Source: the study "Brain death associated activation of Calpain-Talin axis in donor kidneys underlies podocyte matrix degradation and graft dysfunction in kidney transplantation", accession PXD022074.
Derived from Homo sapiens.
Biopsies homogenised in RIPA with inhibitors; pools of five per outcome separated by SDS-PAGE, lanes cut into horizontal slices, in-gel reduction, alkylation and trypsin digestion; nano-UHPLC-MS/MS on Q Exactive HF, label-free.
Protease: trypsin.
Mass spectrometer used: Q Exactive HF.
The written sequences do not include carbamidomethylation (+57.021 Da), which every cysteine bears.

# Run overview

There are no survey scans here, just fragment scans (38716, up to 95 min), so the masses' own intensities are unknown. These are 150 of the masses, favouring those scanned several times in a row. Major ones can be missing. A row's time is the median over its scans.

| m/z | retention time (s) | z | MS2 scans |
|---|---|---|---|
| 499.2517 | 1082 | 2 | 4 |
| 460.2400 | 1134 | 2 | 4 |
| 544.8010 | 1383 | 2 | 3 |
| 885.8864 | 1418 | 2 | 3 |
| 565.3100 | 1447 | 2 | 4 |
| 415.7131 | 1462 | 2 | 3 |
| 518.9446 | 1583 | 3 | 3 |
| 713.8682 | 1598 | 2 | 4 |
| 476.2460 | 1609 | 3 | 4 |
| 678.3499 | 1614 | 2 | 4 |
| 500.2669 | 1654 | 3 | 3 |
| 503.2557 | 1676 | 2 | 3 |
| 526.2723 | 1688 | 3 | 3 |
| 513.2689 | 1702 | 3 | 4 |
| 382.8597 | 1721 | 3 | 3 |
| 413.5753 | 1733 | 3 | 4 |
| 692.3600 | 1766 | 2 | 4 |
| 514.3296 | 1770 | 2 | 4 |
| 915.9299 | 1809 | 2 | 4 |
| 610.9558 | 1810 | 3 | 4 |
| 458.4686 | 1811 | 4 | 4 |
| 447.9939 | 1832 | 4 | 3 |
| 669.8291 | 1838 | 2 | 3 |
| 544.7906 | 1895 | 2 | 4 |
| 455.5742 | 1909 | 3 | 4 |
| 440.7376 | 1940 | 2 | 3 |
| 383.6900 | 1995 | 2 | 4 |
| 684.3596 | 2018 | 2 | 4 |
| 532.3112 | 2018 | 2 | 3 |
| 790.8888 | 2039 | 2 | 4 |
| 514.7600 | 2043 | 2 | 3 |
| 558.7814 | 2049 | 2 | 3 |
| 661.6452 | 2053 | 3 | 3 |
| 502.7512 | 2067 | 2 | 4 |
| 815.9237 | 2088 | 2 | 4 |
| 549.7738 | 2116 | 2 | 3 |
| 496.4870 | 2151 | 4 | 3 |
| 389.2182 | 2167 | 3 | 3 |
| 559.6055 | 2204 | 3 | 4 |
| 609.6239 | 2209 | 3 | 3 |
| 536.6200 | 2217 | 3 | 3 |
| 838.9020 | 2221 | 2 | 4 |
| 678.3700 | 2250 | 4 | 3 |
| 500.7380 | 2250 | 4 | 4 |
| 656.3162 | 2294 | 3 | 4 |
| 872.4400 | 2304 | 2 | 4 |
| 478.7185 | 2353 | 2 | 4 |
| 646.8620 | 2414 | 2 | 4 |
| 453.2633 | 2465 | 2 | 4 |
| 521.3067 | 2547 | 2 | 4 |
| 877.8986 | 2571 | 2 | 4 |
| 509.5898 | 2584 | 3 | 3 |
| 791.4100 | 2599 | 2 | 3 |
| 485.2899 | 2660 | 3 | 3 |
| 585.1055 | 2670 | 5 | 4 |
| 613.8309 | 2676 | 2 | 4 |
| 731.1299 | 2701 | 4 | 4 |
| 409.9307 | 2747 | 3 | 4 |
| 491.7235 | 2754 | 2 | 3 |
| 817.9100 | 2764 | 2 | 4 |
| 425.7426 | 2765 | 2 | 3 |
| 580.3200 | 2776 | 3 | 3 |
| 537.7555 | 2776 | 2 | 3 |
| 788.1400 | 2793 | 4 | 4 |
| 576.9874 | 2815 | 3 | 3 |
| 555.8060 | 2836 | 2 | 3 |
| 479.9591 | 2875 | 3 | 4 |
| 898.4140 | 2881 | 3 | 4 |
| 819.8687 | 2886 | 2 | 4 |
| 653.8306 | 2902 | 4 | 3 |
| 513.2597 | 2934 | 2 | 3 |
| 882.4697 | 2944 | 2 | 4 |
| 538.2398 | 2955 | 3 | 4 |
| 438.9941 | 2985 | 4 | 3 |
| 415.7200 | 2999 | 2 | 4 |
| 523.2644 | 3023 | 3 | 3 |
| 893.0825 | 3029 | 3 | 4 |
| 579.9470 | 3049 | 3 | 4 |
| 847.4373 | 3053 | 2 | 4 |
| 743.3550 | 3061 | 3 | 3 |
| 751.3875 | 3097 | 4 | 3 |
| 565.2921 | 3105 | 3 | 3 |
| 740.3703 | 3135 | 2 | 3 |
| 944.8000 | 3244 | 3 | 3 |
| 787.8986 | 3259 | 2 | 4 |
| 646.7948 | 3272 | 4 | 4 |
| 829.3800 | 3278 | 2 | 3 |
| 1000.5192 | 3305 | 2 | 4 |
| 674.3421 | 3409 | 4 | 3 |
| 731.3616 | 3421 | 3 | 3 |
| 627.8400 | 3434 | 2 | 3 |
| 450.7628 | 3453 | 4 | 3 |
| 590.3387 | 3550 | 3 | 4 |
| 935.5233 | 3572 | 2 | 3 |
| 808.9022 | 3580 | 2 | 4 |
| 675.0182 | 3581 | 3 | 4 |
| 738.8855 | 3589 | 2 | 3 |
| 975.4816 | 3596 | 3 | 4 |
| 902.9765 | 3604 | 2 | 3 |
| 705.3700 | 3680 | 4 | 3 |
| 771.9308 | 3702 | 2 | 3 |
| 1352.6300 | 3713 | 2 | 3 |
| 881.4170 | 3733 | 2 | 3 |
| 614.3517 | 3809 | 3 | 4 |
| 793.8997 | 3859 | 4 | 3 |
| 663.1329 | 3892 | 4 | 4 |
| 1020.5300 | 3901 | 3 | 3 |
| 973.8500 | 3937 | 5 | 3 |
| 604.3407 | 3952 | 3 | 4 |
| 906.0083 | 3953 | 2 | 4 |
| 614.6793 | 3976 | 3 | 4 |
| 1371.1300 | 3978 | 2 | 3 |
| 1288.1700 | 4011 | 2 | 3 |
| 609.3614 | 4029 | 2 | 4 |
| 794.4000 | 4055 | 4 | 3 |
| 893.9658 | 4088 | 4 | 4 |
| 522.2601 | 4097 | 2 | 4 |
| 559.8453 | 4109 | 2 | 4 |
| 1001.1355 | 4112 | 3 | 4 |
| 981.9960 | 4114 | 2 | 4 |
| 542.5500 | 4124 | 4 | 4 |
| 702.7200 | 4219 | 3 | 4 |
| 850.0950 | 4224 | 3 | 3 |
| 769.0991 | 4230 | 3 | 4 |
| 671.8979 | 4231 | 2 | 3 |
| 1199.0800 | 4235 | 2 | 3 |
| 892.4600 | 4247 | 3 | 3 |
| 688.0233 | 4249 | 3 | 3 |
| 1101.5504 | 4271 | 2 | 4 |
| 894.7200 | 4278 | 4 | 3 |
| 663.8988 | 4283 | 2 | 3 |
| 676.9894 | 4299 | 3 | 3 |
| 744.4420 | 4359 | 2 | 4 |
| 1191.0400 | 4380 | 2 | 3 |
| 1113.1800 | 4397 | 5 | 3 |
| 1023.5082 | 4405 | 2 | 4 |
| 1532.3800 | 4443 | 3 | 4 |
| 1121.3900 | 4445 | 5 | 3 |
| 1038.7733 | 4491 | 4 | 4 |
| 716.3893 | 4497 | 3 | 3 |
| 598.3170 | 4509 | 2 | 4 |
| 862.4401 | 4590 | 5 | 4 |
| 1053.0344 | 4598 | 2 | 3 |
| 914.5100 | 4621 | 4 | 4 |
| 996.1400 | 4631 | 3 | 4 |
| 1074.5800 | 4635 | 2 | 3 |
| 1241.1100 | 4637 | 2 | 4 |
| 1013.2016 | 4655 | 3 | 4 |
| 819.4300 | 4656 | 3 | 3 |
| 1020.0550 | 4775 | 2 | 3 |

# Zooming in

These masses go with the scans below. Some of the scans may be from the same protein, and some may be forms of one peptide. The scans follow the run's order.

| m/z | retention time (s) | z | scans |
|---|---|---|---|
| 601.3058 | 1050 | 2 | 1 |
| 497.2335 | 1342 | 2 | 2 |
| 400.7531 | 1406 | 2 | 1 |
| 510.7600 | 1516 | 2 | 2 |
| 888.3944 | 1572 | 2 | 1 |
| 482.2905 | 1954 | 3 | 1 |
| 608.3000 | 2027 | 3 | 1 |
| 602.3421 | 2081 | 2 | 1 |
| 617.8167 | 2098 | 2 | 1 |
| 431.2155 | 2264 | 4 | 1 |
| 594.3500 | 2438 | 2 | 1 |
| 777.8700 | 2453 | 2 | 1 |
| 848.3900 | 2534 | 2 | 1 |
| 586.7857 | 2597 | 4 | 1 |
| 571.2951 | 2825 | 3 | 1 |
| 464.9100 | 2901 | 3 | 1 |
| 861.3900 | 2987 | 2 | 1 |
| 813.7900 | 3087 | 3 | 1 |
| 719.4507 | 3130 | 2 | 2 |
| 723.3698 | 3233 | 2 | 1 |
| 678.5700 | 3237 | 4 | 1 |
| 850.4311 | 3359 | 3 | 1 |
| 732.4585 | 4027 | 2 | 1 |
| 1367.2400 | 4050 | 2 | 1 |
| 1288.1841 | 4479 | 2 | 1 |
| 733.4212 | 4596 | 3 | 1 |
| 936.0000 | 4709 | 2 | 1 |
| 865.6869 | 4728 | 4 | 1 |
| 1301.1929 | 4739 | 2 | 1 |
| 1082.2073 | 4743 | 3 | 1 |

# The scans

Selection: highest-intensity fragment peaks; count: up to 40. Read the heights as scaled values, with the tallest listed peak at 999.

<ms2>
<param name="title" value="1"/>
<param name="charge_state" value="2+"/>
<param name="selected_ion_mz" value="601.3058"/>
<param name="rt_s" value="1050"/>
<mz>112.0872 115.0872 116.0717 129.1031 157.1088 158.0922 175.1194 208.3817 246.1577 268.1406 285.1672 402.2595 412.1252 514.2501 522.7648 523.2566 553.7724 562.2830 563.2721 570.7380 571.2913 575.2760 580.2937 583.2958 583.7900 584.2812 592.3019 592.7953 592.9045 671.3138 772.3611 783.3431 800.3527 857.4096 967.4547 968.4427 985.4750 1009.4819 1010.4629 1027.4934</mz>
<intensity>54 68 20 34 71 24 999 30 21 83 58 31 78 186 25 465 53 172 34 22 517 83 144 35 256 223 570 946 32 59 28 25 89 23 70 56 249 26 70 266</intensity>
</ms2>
Peak labels:
175.12,y(1)
246.16,y(2)
402.26,y(3)
671.31,b(5)
800.35,b(6)
1027.49,b(8)
514.25,b(8)++
157.11,y(1)-H2O
158.09,y(1)-NH3
1009.48,b(8)-H2O
1010.46,b(8)-NH3
116.07,a(1)
772.36,a(6)
592.30,prec-H2O++
592.80,prec-NH3++
285.17,internal QR
112.09,R-NH3 immonium
ID: (+42.01)-TQRDQERAR
Confidence: 45%
Next best: QRQEEEARR - 10%
The evidence is split between these peptides.
From: Schlafen family member 13 (SLFN13, Q68D06), if the peptide is right

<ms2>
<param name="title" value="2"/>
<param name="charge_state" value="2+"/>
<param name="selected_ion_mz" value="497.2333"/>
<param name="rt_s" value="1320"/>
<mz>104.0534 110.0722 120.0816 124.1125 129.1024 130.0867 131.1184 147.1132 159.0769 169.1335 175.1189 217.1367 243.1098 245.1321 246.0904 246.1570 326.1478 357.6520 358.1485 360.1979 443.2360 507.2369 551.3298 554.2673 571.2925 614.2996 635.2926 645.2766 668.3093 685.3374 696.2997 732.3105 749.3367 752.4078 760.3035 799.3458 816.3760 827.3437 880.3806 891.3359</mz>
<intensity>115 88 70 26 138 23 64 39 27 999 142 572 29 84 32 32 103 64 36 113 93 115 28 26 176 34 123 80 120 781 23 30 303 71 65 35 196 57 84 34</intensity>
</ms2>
Peak labels:
175.12,y(1)
246.16,y(2)
360.20,y(3)
507.24,y(4)
635.29,y(5)
749.34,y(6)
880.38,y(7)
245.13,b(2)
443.24,y(4)-CH4SO
571.29,y(5)-CH4SO
685.34,y(6)-CH4SO
732.31,y(6)-NH3
816.38,y(7)-CH4SO
217.14,a(2)
104.05,M immonium
ID: LMNQM(+15.99)NAR
Confidence: 99%
From: Hydroxysteroid dehydrogenase-like protein 2 (HSDL2, Q6YN16)

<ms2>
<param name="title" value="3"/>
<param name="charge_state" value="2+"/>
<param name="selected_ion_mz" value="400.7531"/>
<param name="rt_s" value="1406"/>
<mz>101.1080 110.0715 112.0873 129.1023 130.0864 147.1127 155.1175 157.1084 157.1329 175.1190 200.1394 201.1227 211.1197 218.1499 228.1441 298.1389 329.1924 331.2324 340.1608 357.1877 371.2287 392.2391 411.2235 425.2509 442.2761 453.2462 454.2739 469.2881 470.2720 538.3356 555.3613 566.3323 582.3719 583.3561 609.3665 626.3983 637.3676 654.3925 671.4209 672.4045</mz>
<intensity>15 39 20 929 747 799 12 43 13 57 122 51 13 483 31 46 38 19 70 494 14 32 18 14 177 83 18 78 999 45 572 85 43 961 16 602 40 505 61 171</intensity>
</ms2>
Peak labels:
147.11,y(1)
218.15,y(2)
331.23,y(3)
228.14,b(2)
357.19,b(3)
470.27,b(4)
583.36,b(5)
654.39,b(6)
129.10,y(1)-H2O
130.09,y(1)-NH3
200.14,y(2)-H2O
201.12,y(2)-NH3
211.12,b(2)-NH3
340.16,b(3)-NH3
453.25,b(4)-NH3
566.33,b(5)-NH3
637.37,b(6)-NH3
329.19,a(3)
442.28,a(4)
555.36,a(5)
626.40,a(6)
392.24,prec-NH3++
101.11,K immonium
112.09,R-NH3 immonium
ID: RAEILAK
Confidence: 99%
From: Delta-1-pyrroline-5-carboxylate dehydrogenase, mitochondrial (ALDH4A1, P30038)

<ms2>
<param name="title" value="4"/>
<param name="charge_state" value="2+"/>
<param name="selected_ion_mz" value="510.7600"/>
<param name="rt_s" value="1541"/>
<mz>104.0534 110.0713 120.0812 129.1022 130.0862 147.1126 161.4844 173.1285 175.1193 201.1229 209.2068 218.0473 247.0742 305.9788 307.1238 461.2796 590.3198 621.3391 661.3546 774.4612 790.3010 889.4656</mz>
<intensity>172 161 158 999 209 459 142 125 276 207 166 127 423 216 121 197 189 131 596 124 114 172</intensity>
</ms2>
Peak labels:
175.12,y(1)
461.28,y(4)
590.32,y(5)
661.35,y(6)
774.46,y(7)
889.47,y(8)
247.07,b(2)
104.05,M immonium
ID: MDLAESAKR
Confidence: 99%
From: Elongator complex protein 4 (ELP4, Q96EB1)

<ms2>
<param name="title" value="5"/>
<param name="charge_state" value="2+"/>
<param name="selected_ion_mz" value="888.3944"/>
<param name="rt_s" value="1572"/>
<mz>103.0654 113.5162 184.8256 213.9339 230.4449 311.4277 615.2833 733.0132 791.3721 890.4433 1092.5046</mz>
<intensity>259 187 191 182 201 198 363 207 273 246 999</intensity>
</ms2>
Peak labels: no assignments
ID: unassigned

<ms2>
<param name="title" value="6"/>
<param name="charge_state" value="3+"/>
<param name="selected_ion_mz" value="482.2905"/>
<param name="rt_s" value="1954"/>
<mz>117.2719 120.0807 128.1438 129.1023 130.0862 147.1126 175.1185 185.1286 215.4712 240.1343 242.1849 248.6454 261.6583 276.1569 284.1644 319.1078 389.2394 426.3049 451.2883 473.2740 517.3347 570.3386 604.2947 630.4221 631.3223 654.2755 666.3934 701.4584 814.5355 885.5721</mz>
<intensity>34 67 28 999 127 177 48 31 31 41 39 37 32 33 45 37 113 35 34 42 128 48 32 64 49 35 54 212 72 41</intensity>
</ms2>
Peak labels:
147.11,y(1)
276.16,y(2)
389.24,y(3)
517.33,y(4)
630.42,y(5)
701.46,y(6)
814.54,y(7)
885.57,y(8)
666.39,y(12)++
242.18,b(2)
631.32,b(6)
129.10,y(1)-H2O
130.09,y(1)-NH3
185.13,internal AL
319.11,internal GNM(+15.99)
426.30,internal LAIK
ID: IKGNM(+15.99)ALAIKLEK
Confidence: 99%
From: Hydroxysteroid dehydrogenase-like protein 2 (HSDL2, Q6YN16)

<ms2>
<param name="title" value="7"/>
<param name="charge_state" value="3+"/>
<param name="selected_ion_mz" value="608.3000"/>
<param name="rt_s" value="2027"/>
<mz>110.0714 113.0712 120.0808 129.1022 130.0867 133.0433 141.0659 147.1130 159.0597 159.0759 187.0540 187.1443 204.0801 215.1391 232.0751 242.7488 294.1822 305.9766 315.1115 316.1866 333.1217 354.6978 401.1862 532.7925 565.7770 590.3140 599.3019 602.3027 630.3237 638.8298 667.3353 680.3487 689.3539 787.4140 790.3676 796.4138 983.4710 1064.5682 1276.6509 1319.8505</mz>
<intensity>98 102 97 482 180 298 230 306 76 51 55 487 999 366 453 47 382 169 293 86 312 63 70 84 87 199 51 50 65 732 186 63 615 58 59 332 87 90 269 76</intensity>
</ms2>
Peak labels:
147.11,y(1)
294.18,y(2)
1064.57,y(8)
532.79,y(8)++
590.31,y(9)++
1276.65,y(10)
638.83,y(10)++
689.35,y(11)++
796.41,y(13)++
232.08,b(2)
333.12,b(3)
129.10,y(1)-H2O
130.09,y(1)-NH3
630.32,y(10)-NH3++
680.35,y(11)-H2O++
787.41,y(13)-H2O++
315.11,b(3)-H2O
133.04,a(1)
204.08,a(2)
602.30,prec-H2O+++
187.14,internal TI-CO
215.14,internal TI
316.19,internal TIT
120.08,F immonium
ID: CATITPDEKRVEEFK
Confidence: 90%
From: Isocitrate dehydrogenase [NADP] cytoplasmic (IDH1, O75874)

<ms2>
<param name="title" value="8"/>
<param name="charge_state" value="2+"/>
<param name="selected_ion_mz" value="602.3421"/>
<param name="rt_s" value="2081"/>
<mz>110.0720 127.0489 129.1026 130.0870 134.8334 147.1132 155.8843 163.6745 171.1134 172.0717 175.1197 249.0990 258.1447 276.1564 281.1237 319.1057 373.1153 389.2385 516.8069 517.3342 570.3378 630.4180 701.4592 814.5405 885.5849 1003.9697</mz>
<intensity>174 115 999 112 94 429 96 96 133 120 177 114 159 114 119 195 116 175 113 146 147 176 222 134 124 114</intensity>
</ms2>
Compared with scan 6, this peptide measures about 241.18 Da lighter. The peaks in common include that scan's y(1), y(2), y(3), y(4), y(5), y(6), y(7) and y(8).
Peak labels:
147.11,y(1)
276.16,y(2)
389.24,y(3)
517.33,y(4)
630.42,y(5)
701.46,y(6)
814.54,y(7)
885.58,y(8)
516.81,y(9)++
172.07,b(2)
319.11,b(3)
129.10,y(1)-H2O
130.09,y(1)-NH3
258.14,y(2)-H2O
373.12,b(4)-NH3
ID: GNM(+15.99)ALAIKLEK
Confidence: 99%
From: Hydroxysteroid dehydrogenase-like protein 2 (HSDL2, Q6YN16)

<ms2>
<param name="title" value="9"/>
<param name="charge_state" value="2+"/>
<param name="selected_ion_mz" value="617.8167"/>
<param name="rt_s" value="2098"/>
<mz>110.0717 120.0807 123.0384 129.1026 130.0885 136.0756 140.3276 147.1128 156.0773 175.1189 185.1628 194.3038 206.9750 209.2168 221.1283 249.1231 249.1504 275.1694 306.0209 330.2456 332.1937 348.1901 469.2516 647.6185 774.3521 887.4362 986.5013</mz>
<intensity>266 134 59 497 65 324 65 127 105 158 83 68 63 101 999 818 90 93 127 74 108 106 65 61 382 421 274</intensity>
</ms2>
Peak labels:
147.11,y(1)
275.17,y(2)
332.19,y(3)
469.25,y(4)
774.35,y(7)
887.44,y(8)
986.50,y(9)
249.12,b(2)
348.19,b(3)
129.10,y(1)-H2O
130.09,y(1)-NH3
221.13,a(2)
110.07,H immonium
120.08,F immonium
ID: TFVLSMSHGQK
Confidence: 99%
From: Growth factor receptor-bound protein 14 (GRB14, Q14449)

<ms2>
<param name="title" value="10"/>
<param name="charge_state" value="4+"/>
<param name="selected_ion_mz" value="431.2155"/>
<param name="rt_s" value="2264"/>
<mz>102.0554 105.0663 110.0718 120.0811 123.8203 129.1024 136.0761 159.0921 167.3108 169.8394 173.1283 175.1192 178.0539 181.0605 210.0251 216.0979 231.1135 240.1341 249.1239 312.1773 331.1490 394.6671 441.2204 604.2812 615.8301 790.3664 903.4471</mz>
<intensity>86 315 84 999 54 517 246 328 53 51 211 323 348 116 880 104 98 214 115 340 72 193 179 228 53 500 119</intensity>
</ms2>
Peak labels:
175.12,y(1)
312.18,y(2)
441.22,y(3)
604.28,y(4)
790.37,y(5)
903.45,y(6)
615.83,y(9)++
216.10,b(2)
102.06,E immonium
110.07,H immonium
120.08,F immonium
136.08,Y immonium
159.09,W immonium
ID: SQFEAQKIWYEHR
Confidence: 99%
From: Isocitrate dehydrogenase [NADP] cytoplasmic (IDH1, O75874)

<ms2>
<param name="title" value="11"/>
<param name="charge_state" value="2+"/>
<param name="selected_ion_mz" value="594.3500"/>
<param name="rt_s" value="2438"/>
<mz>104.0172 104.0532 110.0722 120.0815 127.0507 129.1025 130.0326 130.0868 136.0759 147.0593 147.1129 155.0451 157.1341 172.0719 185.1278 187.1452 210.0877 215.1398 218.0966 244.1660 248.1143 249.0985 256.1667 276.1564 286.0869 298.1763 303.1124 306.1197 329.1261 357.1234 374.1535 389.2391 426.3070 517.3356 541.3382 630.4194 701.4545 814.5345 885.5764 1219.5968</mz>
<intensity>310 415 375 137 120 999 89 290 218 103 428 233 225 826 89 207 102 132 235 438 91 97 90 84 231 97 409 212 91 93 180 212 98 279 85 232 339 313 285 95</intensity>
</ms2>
Against scan 8, the neutral mass is about 15.98 Da lighter. Recurring here: scan 8's y(1), y(2), y(3), y(4), y(5), y(6), y(7) and y(8).
Peak labels:
147.11,y(1)
276.16,y(2)
389.24,y(3)
517.34,y(4)
630.42,y(5)
701.45,y(6)
814.53,y(7)
885.58,y(8)
172.07,b(2)
303.11,b(3)
374.15,b(4)
129.10,y(1)-H2O
130.09,y(1)-NH3
155.05,b(2)-NH3
286.09,b(3)-NH3
357.12,b(4)-NH3
157.13,internal AL-CO
185.13,internal AL
256.17,internal ALA
426.31,internal LAIK
104.05,M immonium
ID: GNMALAIKLEK
Confidence: 90%
From: Hydroxysteroid dehydrogenase-like protein 2 (HSDL2, Q6YN16)

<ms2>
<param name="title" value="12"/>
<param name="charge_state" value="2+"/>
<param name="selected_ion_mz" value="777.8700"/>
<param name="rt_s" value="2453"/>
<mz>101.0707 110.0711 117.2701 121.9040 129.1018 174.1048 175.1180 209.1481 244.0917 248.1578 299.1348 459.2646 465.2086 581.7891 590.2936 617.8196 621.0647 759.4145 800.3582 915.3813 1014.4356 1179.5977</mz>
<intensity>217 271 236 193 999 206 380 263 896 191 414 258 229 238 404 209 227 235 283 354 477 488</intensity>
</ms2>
Peak labels: no assignments
ID: none found

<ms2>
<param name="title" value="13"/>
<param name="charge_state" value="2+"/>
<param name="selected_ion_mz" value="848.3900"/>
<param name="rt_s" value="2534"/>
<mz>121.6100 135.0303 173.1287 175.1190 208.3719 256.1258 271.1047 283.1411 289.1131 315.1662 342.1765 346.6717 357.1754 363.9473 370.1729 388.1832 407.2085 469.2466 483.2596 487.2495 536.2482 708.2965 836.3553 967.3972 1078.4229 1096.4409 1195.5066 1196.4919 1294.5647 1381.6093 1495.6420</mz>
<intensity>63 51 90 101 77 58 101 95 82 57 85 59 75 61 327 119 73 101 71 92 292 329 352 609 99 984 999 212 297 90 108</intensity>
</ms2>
Peak labels:
175.12,y(1)
407.21,y(3)
536.25,y(4)
708.30,y(6)
836.36,y(7)
967.40,y(8)
1096.44,y(9)
1195.51,y(10)
1294.56,y(11)
1381.61,y(12)
1495.64,y(14)
315.17,b(4)
1078.42,y(9)-H2O
483.26,b(6)-H2O
173.13,a(2)
289.11,internal SGGS
ID: ISGGSVVEMQGDEMTR
Confidence: 99%
From: Isocitrate dehydrogenase [NADP] cytoplasmic (IDH1, O75874)

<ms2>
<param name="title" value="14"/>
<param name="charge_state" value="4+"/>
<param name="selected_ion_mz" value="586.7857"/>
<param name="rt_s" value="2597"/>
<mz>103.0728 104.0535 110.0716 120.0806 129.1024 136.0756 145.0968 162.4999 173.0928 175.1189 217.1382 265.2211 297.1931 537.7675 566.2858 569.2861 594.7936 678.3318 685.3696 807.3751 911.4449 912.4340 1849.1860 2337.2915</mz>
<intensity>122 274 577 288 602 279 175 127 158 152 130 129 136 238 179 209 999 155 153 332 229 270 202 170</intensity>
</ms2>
Peak labels:
678.33,y(5)
807.38,y(6)
537.77,y(9)++
566.29,y(10)++
594.79,y(11)++
173.09,b(2)
912.43,b(9)
129.10,y(1)-H2O
145.10,a(2)
104.05,M immonium
110.07,H immonium
ID: TAIHTAAMDMLGGPGIESQCRK
Confidence: 90%
From: Hydroxysteroid dehydrogenase-like protein 2 (HSDL2, Q6YN16)

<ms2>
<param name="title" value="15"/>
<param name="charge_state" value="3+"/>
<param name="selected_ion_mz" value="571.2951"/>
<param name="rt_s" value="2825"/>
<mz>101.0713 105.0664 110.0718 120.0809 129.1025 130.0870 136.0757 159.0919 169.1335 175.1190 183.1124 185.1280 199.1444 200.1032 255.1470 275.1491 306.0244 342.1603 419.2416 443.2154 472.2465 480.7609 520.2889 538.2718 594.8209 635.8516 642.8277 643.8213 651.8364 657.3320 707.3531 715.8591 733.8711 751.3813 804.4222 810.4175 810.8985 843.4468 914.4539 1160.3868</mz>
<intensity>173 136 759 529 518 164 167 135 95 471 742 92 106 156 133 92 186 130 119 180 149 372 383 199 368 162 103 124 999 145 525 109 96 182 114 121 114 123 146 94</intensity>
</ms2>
Peak labels:
175.12,y(1)
419.24,y(3)
520.29,y(4)
804.42,y(6)
480.76,y(7)++
538.27,y(8)++
594.82,y(9)++
651.84,y(10)++
715.86,y(11)++
751.38,y(12)++
255.15,y(2)-NH3
472.25,y(7)-NH3++
642.83,y(10)-H2O++
707.35,y(11)-NH3++
183.11,a(2)
200.10,internal AQ
101.07,Q immonium
110.07,H immonium
120.08,F immonium
ID: (-17.03)-QVAQNLDRFHTFPR
Confidence: 99%
From: Delta-1-pyrroline-5-carboxylate dehydrogenase, mitochondrial (ALDH4A1, P30038)

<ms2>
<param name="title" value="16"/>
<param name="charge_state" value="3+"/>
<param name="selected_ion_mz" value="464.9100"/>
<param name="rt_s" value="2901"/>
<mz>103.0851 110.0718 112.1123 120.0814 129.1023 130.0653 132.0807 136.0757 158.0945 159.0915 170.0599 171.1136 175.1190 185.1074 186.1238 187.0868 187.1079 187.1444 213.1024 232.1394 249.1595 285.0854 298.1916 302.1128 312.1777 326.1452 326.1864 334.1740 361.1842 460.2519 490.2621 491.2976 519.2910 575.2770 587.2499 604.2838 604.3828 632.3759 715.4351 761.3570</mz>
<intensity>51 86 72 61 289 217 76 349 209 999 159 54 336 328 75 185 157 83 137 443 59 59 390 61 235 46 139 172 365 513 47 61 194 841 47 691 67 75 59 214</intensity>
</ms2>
Peak labels:
175.12,y(1)
232.14,y(2)
361.18,y(3)
460.25,y(4)
575.28,y(5)
761.36,y(6)
186.12,b(2)
519.29,b(5)
632.38,b(6)
158.09,y(1)-NH3
491.30,a(5)
604.38,a(6)
171.11,internal GI
302.11,internal WD
334.17,internal GIY
136.08,Y immonium
159.09,W immonium
ID: GKGIYLWDVEGR
Confidence: 90%
From: Ornithine aminotransferase, mitochondrial (OAT, P04181)

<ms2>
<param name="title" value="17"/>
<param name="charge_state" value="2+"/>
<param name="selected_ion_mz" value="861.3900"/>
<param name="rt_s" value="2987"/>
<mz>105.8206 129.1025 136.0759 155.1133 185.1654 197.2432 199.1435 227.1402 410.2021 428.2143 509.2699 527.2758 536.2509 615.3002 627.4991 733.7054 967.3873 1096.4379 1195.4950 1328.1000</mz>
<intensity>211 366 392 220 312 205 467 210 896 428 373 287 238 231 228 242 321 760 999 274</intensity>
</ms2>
Peak labels:
536.25,y(4)
967.39,y(8)
1096.44,y(9)
1195.50,y(10)
227.14,b(2)
428.21,b(5)
527.28,b(6)
410.20,b(5)-H2O
509.27,b(6)-H2O
199.14,a(2)
ID: (+26.02)-ISGGSVVEMQGDEMTR
Confidence: 40%
From: Isocitrate dehydrogenase [NADP] cytoplasmic (IDH1, O75874), if the peptide is right

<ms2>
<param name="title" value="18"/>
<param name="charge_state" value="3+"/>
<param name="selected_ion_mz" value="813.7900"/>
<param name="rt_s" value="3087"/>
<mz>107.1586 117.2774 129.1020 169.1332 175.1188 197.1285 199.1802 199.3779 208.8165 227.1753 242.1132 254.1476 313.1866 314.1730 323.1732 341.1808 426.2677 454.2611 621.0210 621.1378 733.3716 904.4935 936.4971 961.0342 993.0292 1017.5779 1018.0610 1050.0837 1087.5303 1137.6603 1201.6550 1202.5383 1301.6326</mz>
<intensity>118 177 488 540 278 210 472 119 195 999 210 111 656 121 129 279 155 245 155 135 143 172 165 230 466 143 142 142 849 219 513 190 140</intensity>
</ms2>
Peak labels:
175.12,y(1)
1201.66,y(10)
936.50,y(16)++
993.03,y(17)++
242.11,b(3)
341.18,b(4)
454.26,b(5)
1137.66,y(10)-CH4SO
904.49,y(16)-CH4SO++
961.03,y(17)-CH4SO++
323.17,b(4)-H2O
313.19,a(4)
426.27,a(5)
254.15,internal GPV
ID: SGPVILADEIKNPAM(+15.99)EKLELVR as its M+1 isotope
Confidence: 80%
Next best: SGPVILADEIKNP(+15.99)AMEKLELVR as its M+1 isotope - 10%
These differ only in where the modification sits.
From: Arfaptin-1 (ARFIP1, P53367)

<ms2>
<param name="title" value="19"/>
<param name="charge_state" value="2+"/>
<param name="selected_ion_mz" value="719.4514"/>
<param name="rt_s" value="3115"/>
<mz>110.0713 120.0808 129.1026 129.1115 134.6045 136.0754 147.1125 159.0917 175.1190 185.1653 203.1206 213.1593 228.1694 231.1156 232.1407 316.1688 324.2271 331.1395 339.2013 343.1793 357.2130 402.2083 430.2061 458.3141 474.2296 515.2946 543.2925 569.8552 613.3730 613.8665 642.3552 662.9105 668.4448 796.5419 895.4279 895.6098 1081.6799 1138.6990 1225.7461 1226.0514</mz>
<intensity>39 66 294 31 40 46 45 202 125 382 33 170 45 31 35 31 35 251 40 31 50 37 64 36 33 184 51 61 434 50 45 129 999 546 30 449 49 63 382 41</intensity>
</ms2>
Peak labels:
175.12,y(1)
232.14,y(2)
458.31,y(4)
668.44,y(6)
796.54,y(7)
895.61,y(8)
1081.68,y(9)
1138.70,y(10)
569.86,y(10)++
1225.75,y(11)
613.37,y(11)++
662.91,y(12)++
213.16,b(2)
357.21,b(4)
543.29,b(5)
642.36,b(6)
339.20,b(4)-H2O
185.17,a(2)
515.29,a(5)
228.17,internal VK
324.23,internal PII
331.14,internal SGW
343.18,internal GWV
430.21,internal VSGW
159.09,W immonium
ID: LVSGWVKPIIIGR
Confidence: 99%
From: Isocitrate dehydrogenase [NADP] cytoplasmic (IDH1, O75874)

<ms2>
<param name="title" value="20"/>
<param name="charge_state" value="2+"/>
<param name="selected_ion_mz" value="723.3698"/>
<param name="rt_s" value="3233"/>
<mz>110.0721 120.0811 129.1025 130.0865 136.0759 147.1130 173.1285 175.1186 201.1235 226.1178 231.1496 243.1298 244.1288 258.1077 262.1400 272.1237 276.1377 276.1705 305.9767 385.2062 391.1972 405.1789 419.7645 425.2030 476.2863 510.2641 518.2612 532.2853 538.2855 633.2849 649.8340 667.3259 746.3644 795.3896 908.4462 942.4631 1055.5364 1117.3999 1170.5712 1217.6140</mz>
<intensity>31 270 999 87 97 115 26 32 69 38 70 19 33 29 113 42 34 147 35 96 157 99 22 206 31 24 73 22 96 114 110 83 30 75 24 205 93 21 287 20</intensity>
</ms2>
Peak labels:
147.11,y(1)
262.14,y(2)
425.20,y(3)
538.29,y(4)
667.33,y(5)
795.39,y(6)
942.46,y(7)
1055.54,y(8)
1170.57,y(9)
649.83,y(10)++
276.17,b(2)
391.20,b(3)
908.45,b(7)
129.10,y(1)-H2O
130.09,y(1)-NH3
244.13,y(2)-H2O
258.11,internal QE
405.18,internal FQE
518.26,internal IFQE
120.08,F immonium
136.08,Y immonium
ID: FKDIFQEIYDK
Confidence: 99%
From: Isocitrate dehydrogenase [NADP] cytoplasmic (IDH1, O75874)

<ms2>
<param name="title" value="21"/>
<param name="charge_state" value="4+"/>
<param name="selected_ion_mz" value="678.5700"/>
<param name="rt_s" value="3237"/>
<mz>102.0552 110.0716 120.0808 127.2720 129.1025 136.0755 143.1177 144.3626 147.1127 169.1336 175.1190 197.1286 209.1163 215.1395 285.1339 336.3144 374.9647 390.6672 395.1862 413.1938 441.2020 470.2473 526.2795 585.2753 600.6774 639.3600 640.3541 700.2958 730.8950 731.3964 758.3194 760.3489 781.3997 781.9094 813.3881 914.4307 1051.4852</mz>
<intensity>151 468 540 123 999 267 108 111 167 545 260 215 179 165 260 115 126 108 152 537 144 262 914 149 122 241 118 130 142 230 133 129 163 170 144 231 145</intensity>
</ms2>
Peak labels:
175.12,y(1)
470.25,y(4)
585.28,y(5)
700.30,y(6)
813.39,y(7)
914.43,y(8)
1051.49,y(9)
285.13,b(2)
413.19,b(3)
526.28,b(4)
639.36,b(5)
395.19,b(3)-H2O
169.13,internal PV-CO
197.13,internal PV
215.14,internal TL
102.06,E immonium
110.07,H immonium
120.08,F immonium
ID: HFQIIPVEDDGEMFHTLDDGHTR as its M+2 isotope
Confidence: 99%
From: Growth factor receptor-bound protein 14 (GRB14, Q14449)

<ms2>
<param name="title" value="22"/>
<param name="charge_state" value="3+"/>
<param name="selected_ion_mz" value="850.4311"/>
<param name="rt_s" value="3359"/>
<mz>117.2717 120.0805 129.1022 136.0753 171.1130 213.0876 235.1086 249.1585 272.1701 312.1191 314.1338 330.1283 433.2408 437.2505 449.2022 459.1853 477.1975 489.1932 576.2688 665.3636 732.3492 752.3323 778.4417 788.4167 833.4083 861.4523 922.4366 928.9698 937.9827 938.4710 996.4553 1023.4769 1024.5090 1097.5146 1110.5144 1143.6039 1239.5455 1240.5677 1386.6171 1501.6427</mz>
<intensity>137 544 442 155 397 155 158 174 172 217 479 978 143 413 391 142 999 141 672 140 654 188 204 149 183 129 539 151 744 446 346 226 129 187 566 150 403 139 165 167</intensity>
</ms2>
Peak labels:
433.24,y(4)
732.35,y(7)
833.41,y(8)
996.46,y(9)
1097.51,y(10)
937.98,y(18)++
330.13,b(3)
477.20,b(4)
576.27,b(5)
129.10,y(1)-H2O
928.97,y(18)-H2O++
312.12,b(3)-H2O
459.19,b(4)-H2O
449.20,a(4)
437.25,internal PGPGK
120.08,F immonium
136.08,Y immonium
ID: (+42.01)-ATDFVVPGPGKVEITYTPSDGTQK
Confidence: 40%
From: Isocitrate dehydrogenase [NADP] cytoplasmic (IDH1, O75874), if the peptide is right

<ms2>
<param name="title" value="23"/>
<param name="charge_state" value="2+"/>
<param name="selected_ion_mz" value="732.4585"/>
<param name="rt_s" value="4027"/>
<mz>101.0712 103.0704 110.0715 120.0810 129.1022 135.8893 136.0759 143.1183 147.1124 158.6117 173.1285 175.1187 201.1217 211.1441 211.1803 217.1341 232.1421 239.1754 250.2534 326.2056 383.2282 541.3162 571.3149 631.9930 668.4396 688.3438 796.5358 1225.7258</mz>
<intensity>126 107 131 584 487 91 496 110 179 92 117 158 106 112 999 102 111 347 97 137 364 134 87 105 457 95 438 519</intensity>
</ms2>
Compared with scan 19, this peptide measures about 26.01 Da heavier. Shared peaks include scan 19's y(1), y(2), y(6), y(7) and y(11). Shifted by that mass: that scan's b(2) to 239.18, b(4) to 383.23.
Peak labels:
175.12,y(1)
232.14,y(2)
668.44,y(6)
796.54,y(7)
1225.73,y(11)
239.18,b(2)
326.21,b(3)
383.23,b(4)
211.18,a(2)
211.14,internal PI
ID: (+26.02)-LVSGWVKPIIIGR
Confidence: 90%
From: Isocitrate dehydrogenase [NADP] cytoplasmic (IDH1, O75874)

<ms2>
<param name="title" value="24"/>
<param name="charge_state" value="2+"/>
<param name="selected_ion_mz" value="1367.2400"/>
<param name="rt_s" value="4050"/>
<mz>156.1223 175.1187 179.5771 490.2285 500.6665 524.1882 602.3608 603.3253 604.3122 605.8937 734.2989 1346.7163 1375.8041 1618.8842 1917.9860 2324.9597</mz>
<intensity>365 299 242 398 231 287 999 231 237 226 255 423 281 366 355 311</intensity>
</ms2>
Peak labels:
175.12,y(1)
602.36,y(5)
1346.72,y(12)
1917.99,y(18)
490.23,b(5)
ID: FGGIDILVNN(+0.98)ASAISLTNTLDTPTKR as its M+1 isotope
Confidence: 25%
Next best: FGGIDILVN(+0.98)NASAISLTNTLDTPTKR as its M+1 isotope - 25%; FGGIDILVNNASAISLTNTLDTPTKR as its M+2 isotope - 10%
Either deamidation, or the instrument picked a heavier isotope.
From: Hydroxysteroid dehydrogenase-like protein 2 (HSDL2, Q6YN16), if the peptide is right

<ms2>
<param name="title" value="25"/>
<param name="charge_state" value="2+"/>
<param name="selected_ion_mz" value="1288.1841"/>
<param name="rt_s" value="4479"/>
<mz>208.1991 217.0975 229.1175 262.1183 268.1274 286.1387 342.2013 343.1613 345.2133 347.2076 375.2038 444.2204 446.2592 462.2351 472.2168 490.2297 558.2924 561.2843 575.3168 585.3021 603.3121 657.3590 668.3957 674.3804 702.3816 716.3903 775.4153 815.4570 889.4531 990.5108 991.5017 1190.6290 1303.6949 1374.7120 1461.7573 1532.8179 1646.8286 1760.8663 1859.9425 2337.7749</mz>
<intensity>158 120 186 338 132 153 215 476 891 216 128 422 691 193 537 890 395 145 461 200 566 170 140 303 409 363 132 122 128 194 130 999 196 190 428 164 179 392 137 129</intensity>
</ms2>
Peak labels:
345.21,y(3)
446.26,y(4)
561.28,y(5)
674.38,y(6)
775.42,y(7)
889.45,y(8)
990.51,y(9)
1190.63,y(11)
1303.69,y(12)
1461.76,y(14)
1532.82,y(15)
1646.83,y(16)
1859.94,y(18)
262.12,b(3)
375.20,b(4)
490.23,b(5)
603.31,b(6)
716.39,b(7)
815.46,b(8)
472.22,b(5)-H2O
585.30,b(6)-H2O
347.21,a(4)
462.24,a(5)
575.32,a(6)
229.12,internal ID
286.14,internal GID
342.20,internal IDI
343.16,internal GGID
ID: FGGIDILVNNASAISLTNTLDTPTK
Confidence: 99%
From: Hydroxysteroid dehydrogenase-like protein 2 (HSDL2, Q6YN16)

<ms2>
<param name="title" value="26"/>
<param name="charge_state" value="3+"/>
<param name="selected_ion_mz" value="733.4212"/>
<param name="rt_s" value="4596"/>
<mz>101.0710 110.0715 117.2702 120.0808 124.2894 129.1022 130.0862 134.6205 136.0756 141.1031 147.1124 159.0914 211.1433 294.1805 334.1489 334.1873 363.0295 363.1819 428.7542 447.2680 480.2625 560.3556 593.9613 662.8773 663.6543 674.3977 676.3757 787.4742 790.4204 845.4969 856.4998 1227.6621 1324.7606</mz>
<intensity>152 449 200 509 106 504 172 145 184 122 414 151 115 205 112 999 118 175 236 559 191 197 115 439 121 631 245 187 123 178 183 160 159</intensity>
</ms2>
Peak labels:
147.11,y(1)
294.18,y(2)
480.26,y(3)
676.38,y(5)
790.42,y(6)
1324.76,y(11)
662.88,y(11)++
334.19,b(3)
447.27,b(4)
560.36,b(5)
674.40,b(6)
787.47,b(7)
129.10,y(1)-H2O
130.09,y(1)-NH3
856.50,b(8)-H2O
428.75,b(8)-H2O++
211.14,internal PL
110.07,H immonium
120.08,F immonium
159.09,W immonium
ID: (+26.02)-VAHILNISPPLNLNPVWFK
Confidence: 90%
From: Hydroxysteroid dehydrogenase-like protein 2 (HSDL2, Q6YN16)

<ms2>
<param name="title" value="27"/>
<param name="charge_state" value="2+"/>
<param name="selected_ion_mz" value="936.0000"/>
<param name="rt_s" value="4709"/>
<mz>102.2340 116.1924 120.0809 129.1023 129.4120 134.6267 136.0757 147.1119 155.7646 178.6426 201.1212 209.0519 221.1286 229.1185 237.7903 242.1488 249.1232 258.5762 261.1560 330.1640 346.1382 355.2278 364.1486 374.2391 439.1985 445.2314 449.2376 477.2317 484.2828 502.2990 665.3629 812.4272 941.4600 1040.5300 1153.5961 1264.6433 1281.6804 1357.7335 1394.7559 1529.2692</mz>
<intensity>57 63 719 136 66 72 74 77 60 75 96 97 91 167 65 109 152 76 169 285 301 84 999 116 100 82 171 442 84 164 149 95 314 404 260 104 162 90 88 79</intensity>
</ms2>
Peak labels:
147.11,y(1)
261.16,y(2)
374.24,y(3)
502.30,y(4)
665.36,y(5)
812.43,y(6)
941.46,y(7)
1040.53,y(8)
1281.68,y(10)
1394.76,y(11)
249.12,b(2)
364.15,b(3)
477.23,b(4)
129.10,y(1)-H2O
484.28,y(4)-H2O
1264.64,y(10)-NH3
346.14,b(3)-H2O
221.13,a(2)
449.24,a(4)
201.12,internal DL-CO
229.12,internal DL
242.15,internal IQ
330.16,internal TDL
439.20,internal FYQ
120.08,F immonium
136.08,Y immonium
ID: FTDLIQLVEFYQLNK
Confidence: 99%
From: Growth factor receptor-bound protein 14 (GRB14, Q14449)

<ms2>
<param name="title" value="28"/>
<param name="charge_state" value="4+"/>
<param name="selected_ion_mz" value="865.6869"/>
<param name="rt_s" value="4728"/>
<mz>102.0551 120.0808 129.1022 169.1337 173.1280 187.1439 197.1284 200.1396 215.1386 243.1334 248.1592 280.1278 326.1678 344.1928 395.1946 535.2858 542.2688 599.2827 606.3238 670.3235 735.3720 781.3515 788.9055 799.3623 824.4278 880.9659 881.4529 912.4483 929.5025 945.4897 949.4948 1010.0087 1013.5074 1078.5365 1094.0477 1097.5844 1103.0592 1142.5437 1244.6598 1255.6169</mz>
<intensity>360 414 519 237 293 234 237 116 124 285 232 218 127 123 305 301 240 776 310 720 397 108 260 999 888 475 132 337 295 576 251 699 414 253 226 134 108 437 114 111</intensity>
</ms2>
Peak labels:
248.16,y(2)
395.19,y(3)
542.27,y(4)
599.28,y(5)
670.32,y(6)
799.36,y(7)
912.45,y(8)
1013.51,y(9)
1142.54,y(10)
1255.62,y(11)
200.14,b(2)
1097.58,b(10)
1244.66,b(11)
788.91,b(14)++
824.43,b(15)++
880.97,b(16)++
945.49,b(17)++
1010.01,b(18)++
1103.06,b(20)++
129.10,y(1)-H2O
535.29,y(5)-CH4SO
606.32,y(6)-CH4SO
781.35,y(7)-H2O
949.49,y(9)-CH4SO
1078.54,y(10)-CH4SO
1094.05,b(20)-H2O++
187.14,internal TI-CO
197.13,internal TI-H2O
215.14,internal TI
243.13,internal EL
102.06,E immonium
120.08,F immonium
ID: AKLDNNKELAFFANALEEVSIETIEAGFM(+15.99)TK
Confidence: 99%
From: Isocitrate dehydrogenase [NADP] cytoplasmic (IDH1, O75874)

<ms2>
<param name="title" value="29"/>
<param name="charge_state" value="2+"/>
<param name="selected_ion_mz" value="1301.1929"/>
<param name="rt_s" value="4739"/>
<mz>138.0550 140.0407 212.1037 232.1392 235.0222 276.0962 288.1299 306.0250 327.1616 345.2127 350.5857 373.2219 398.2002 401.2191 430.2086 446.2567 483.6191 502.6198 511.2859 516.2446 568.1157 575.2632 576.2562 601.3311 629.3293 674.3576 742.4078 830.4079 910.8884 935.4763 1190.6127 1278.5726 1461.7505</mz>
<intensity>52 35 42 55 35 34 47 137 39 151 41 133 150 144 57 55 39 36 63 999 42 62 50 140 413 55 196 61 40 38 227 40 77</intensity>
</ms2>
Peak labels:
345.21,y(3)
446.26,y(4)
674.36,y(6)
1190.61,y(11)
1461.75,y(14)
288.13,b(3)
401.22,b(4)
516.24,b(5)
629.33,b(6)
742.41,b(7)
373.22,a(4)
601.33,a(6)
ID: (+26.02)-FGGIDILVNNASAISLTNTLDTPTK
Confidence: 40%
From: Hydroxysteroid dehydrogenase-like protein 2 (HSDL2, Q6YN16), if the peptide is right

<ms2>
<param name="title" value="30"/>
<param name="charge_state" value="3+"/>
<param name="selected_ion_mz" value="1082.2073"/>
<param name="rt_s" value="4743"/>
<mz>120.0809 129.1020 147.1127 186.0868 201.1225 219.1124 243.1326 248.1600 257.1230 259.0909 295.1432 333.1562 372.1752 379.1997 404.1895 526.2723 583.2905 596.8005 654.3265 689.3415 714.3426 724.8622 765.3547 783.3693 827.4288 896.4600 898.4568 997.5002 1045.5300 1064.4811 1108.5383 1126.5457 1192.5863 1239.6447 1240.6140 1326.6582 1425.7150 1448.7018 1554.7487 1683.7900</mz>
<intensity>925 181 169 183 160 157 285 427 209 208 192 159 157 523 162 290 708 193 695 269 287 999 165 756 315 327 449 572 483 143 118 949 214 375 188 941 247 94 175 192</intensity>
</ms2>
Peak labels:
147.11,y(1)
248.16,y(2)
379.20,y(3)
526.27,y(4)
583.29,y(5)
654.33,y(6)
783.37,y(7)
896.46,y(8)
997.50,y(9)
1126.55,y(10)
1239.64,y(11)
1326.66,y(12)
1425.72,y(13)
1554.75,y(14)
1683.79,y(15)
714.34,b(6)
827.43,b(7)
898.46,b(8)
1045.53,b(9)
1192.59,b(10)
596.80,b(10)++
689.34,b(12)++
1448.70,b(13)
724.86,b(13)++
129.10,y(1)-H2O
765.35,y(7)-H2O
1108.54,y(10)-H2O
201.12,a(2)
186.09,internal AN
219.11,internal AF
243.13,internal EL
257.12,internal ANA
259.09,internal EE
295.14,internal FF
333.16,internal FAN
372.18,internal LEE
404.19,internal FANA
120.08,F immonium
ID: LDNNKELAFFANALEEVSIETIEAGFMTK
Confidence: 99%
From: Isocitrate dehydrogenase [NADP] cytoplasmic (IDH1, O75874)

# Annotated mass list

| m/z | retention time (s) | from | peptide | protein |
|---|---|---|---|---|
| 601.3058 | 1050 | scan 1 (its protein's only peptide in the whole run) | (+42.01)-TQRDQERAR (only a guess) | SLFN13, if the peptide is right (rests on one peptide) |
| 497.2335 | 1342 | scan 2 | LMNQM(+15.99)NAR | HSDL2 |
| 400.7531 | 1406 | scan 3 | RAEILAK | ALDH4A1 |
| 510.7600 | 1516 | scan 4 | MDLAESAKR | ELP4 |
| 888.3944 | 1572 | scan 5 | unlabelled | - |
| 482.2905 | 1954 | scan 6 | IKGNM(+15.99)ALAIKLEK | HSDL2 |
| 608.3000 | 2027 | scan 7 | CATITPDEKRVEEFK | IDH1 |
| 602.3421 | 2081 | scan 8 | GNM(+15.99)ALAIKLEK | HSDL2 |
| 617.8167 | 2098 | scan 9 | TFVLSMSHGQK | GRB14 |
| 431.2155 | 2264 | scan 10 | SQFEAQKIWYEHR | IDH1 |
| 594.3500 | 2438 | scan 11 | GNMALAIKLEK | HSDL2 |
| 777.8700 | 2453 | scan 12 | unlabelled | - |
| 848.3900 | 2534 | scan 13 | ISGGSVVEMQGDEMTR | IDH1 |
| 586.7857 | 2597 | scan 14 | TAIHTAAMDMLGGPGIESQCRK | HSDL2 |
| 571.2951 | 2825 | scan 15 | (-17.03)-QVAQNLDRFHTFPR | ALDH4A1 |
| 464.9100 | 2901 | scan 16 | GKGIYLWDVEGR | OAT |
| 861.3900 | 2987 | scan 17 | (+26.02)-ISGGSVVEMQGDEMTR (only a guess) | IDH1, if the peptide is right |
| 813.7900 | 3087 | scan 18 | SGPVILADEIKNPAM(+15.99)EKLELVR as its M+1 isotope (site uncertain) | ARFIP1 |
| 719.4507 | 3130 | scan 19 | LVSGWVKPIIIGR | IDH1 |
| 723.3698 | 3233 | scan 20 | FKDIFQEIYDK | IDH1 |
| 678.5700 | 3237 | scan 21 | HFQIIPVEDDGEMFHTLDDGHTR as its M+2 isotope | GRB14 |
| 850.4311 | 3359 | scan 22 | (+42.01)-ATDFVVPGPGKVEITYTPSDGTQK (only a guess) | IDH1, if the peptide is right |
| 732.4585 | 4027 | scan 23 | (+26.02)-LVSGWVKPIIIGR | IDH1 |
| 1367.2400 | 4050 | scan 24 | FGGIDILVNN(+0.98)ASAISLTNTLDTPTKR as its M+1 isotope (only a guess) | HSDL2, if the peptide is right |
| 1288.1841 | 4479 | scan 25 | FGGIDILVNNASAISLTNTLDTPTK | HSDL2 |
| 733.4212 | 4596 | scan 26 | (+26.02)-VAHILNISPPLNLNPVWFK | HSDL2 |
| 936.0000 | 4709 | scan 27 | FTDLIQLVEFYQLNK | GRB14 |
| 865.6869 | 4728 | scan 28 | AKLDNNKELAFFANALEEVSIETIEAGFM(+15.99)TK | IDH1 |
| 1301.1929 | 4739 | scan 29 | (+26.02)-FGGIDILVNNASAISLTNTLDTPTK (only a guess) | HSDL2, if the peptide is right |
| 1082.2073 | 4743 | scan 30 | LDNNKELAFFANALEEVSIETIEAGFMTK | IDH1 |

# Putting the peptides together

- Scans 2, 6, 8, 11, 14, 25 and 26: 6 peptides of Hydroxysteroid dehydrogenase-like protein 2 (HSDL2, Q6YN16). These scans cover residues 92-116, 145-163, 199-220 and 397-417 of its 418 residues. Scans 24 and 29 may belong here too.
- Scans 3 and 15: 2 peptides of Delta-1-pyrroline-5-carboxylate dehydrogenase, mitochondrial (ALDH4A1, P30038). These scans cover residues 140-146 and 297-310 of its 563 residues.
- Scans 7, 10, 13, 19, 20, 23, 28 and 30: 7 peptides of Isocitrate dehydrogenase [NADP] cytoplasmic (IDH1, O75874). These scans cover residues 5-20, 73-87, 120-132, 223-233, 237-249 and 344-374 of its 414 residues. Scans 17 and 22 may belong here too.
- Scans 9, 21 and 27: 3 peptides of Growth factor receptor-bound protein 14 (GRB14, Q14449). These scans cover residues 474-484 and 487-524 of its 540 residues.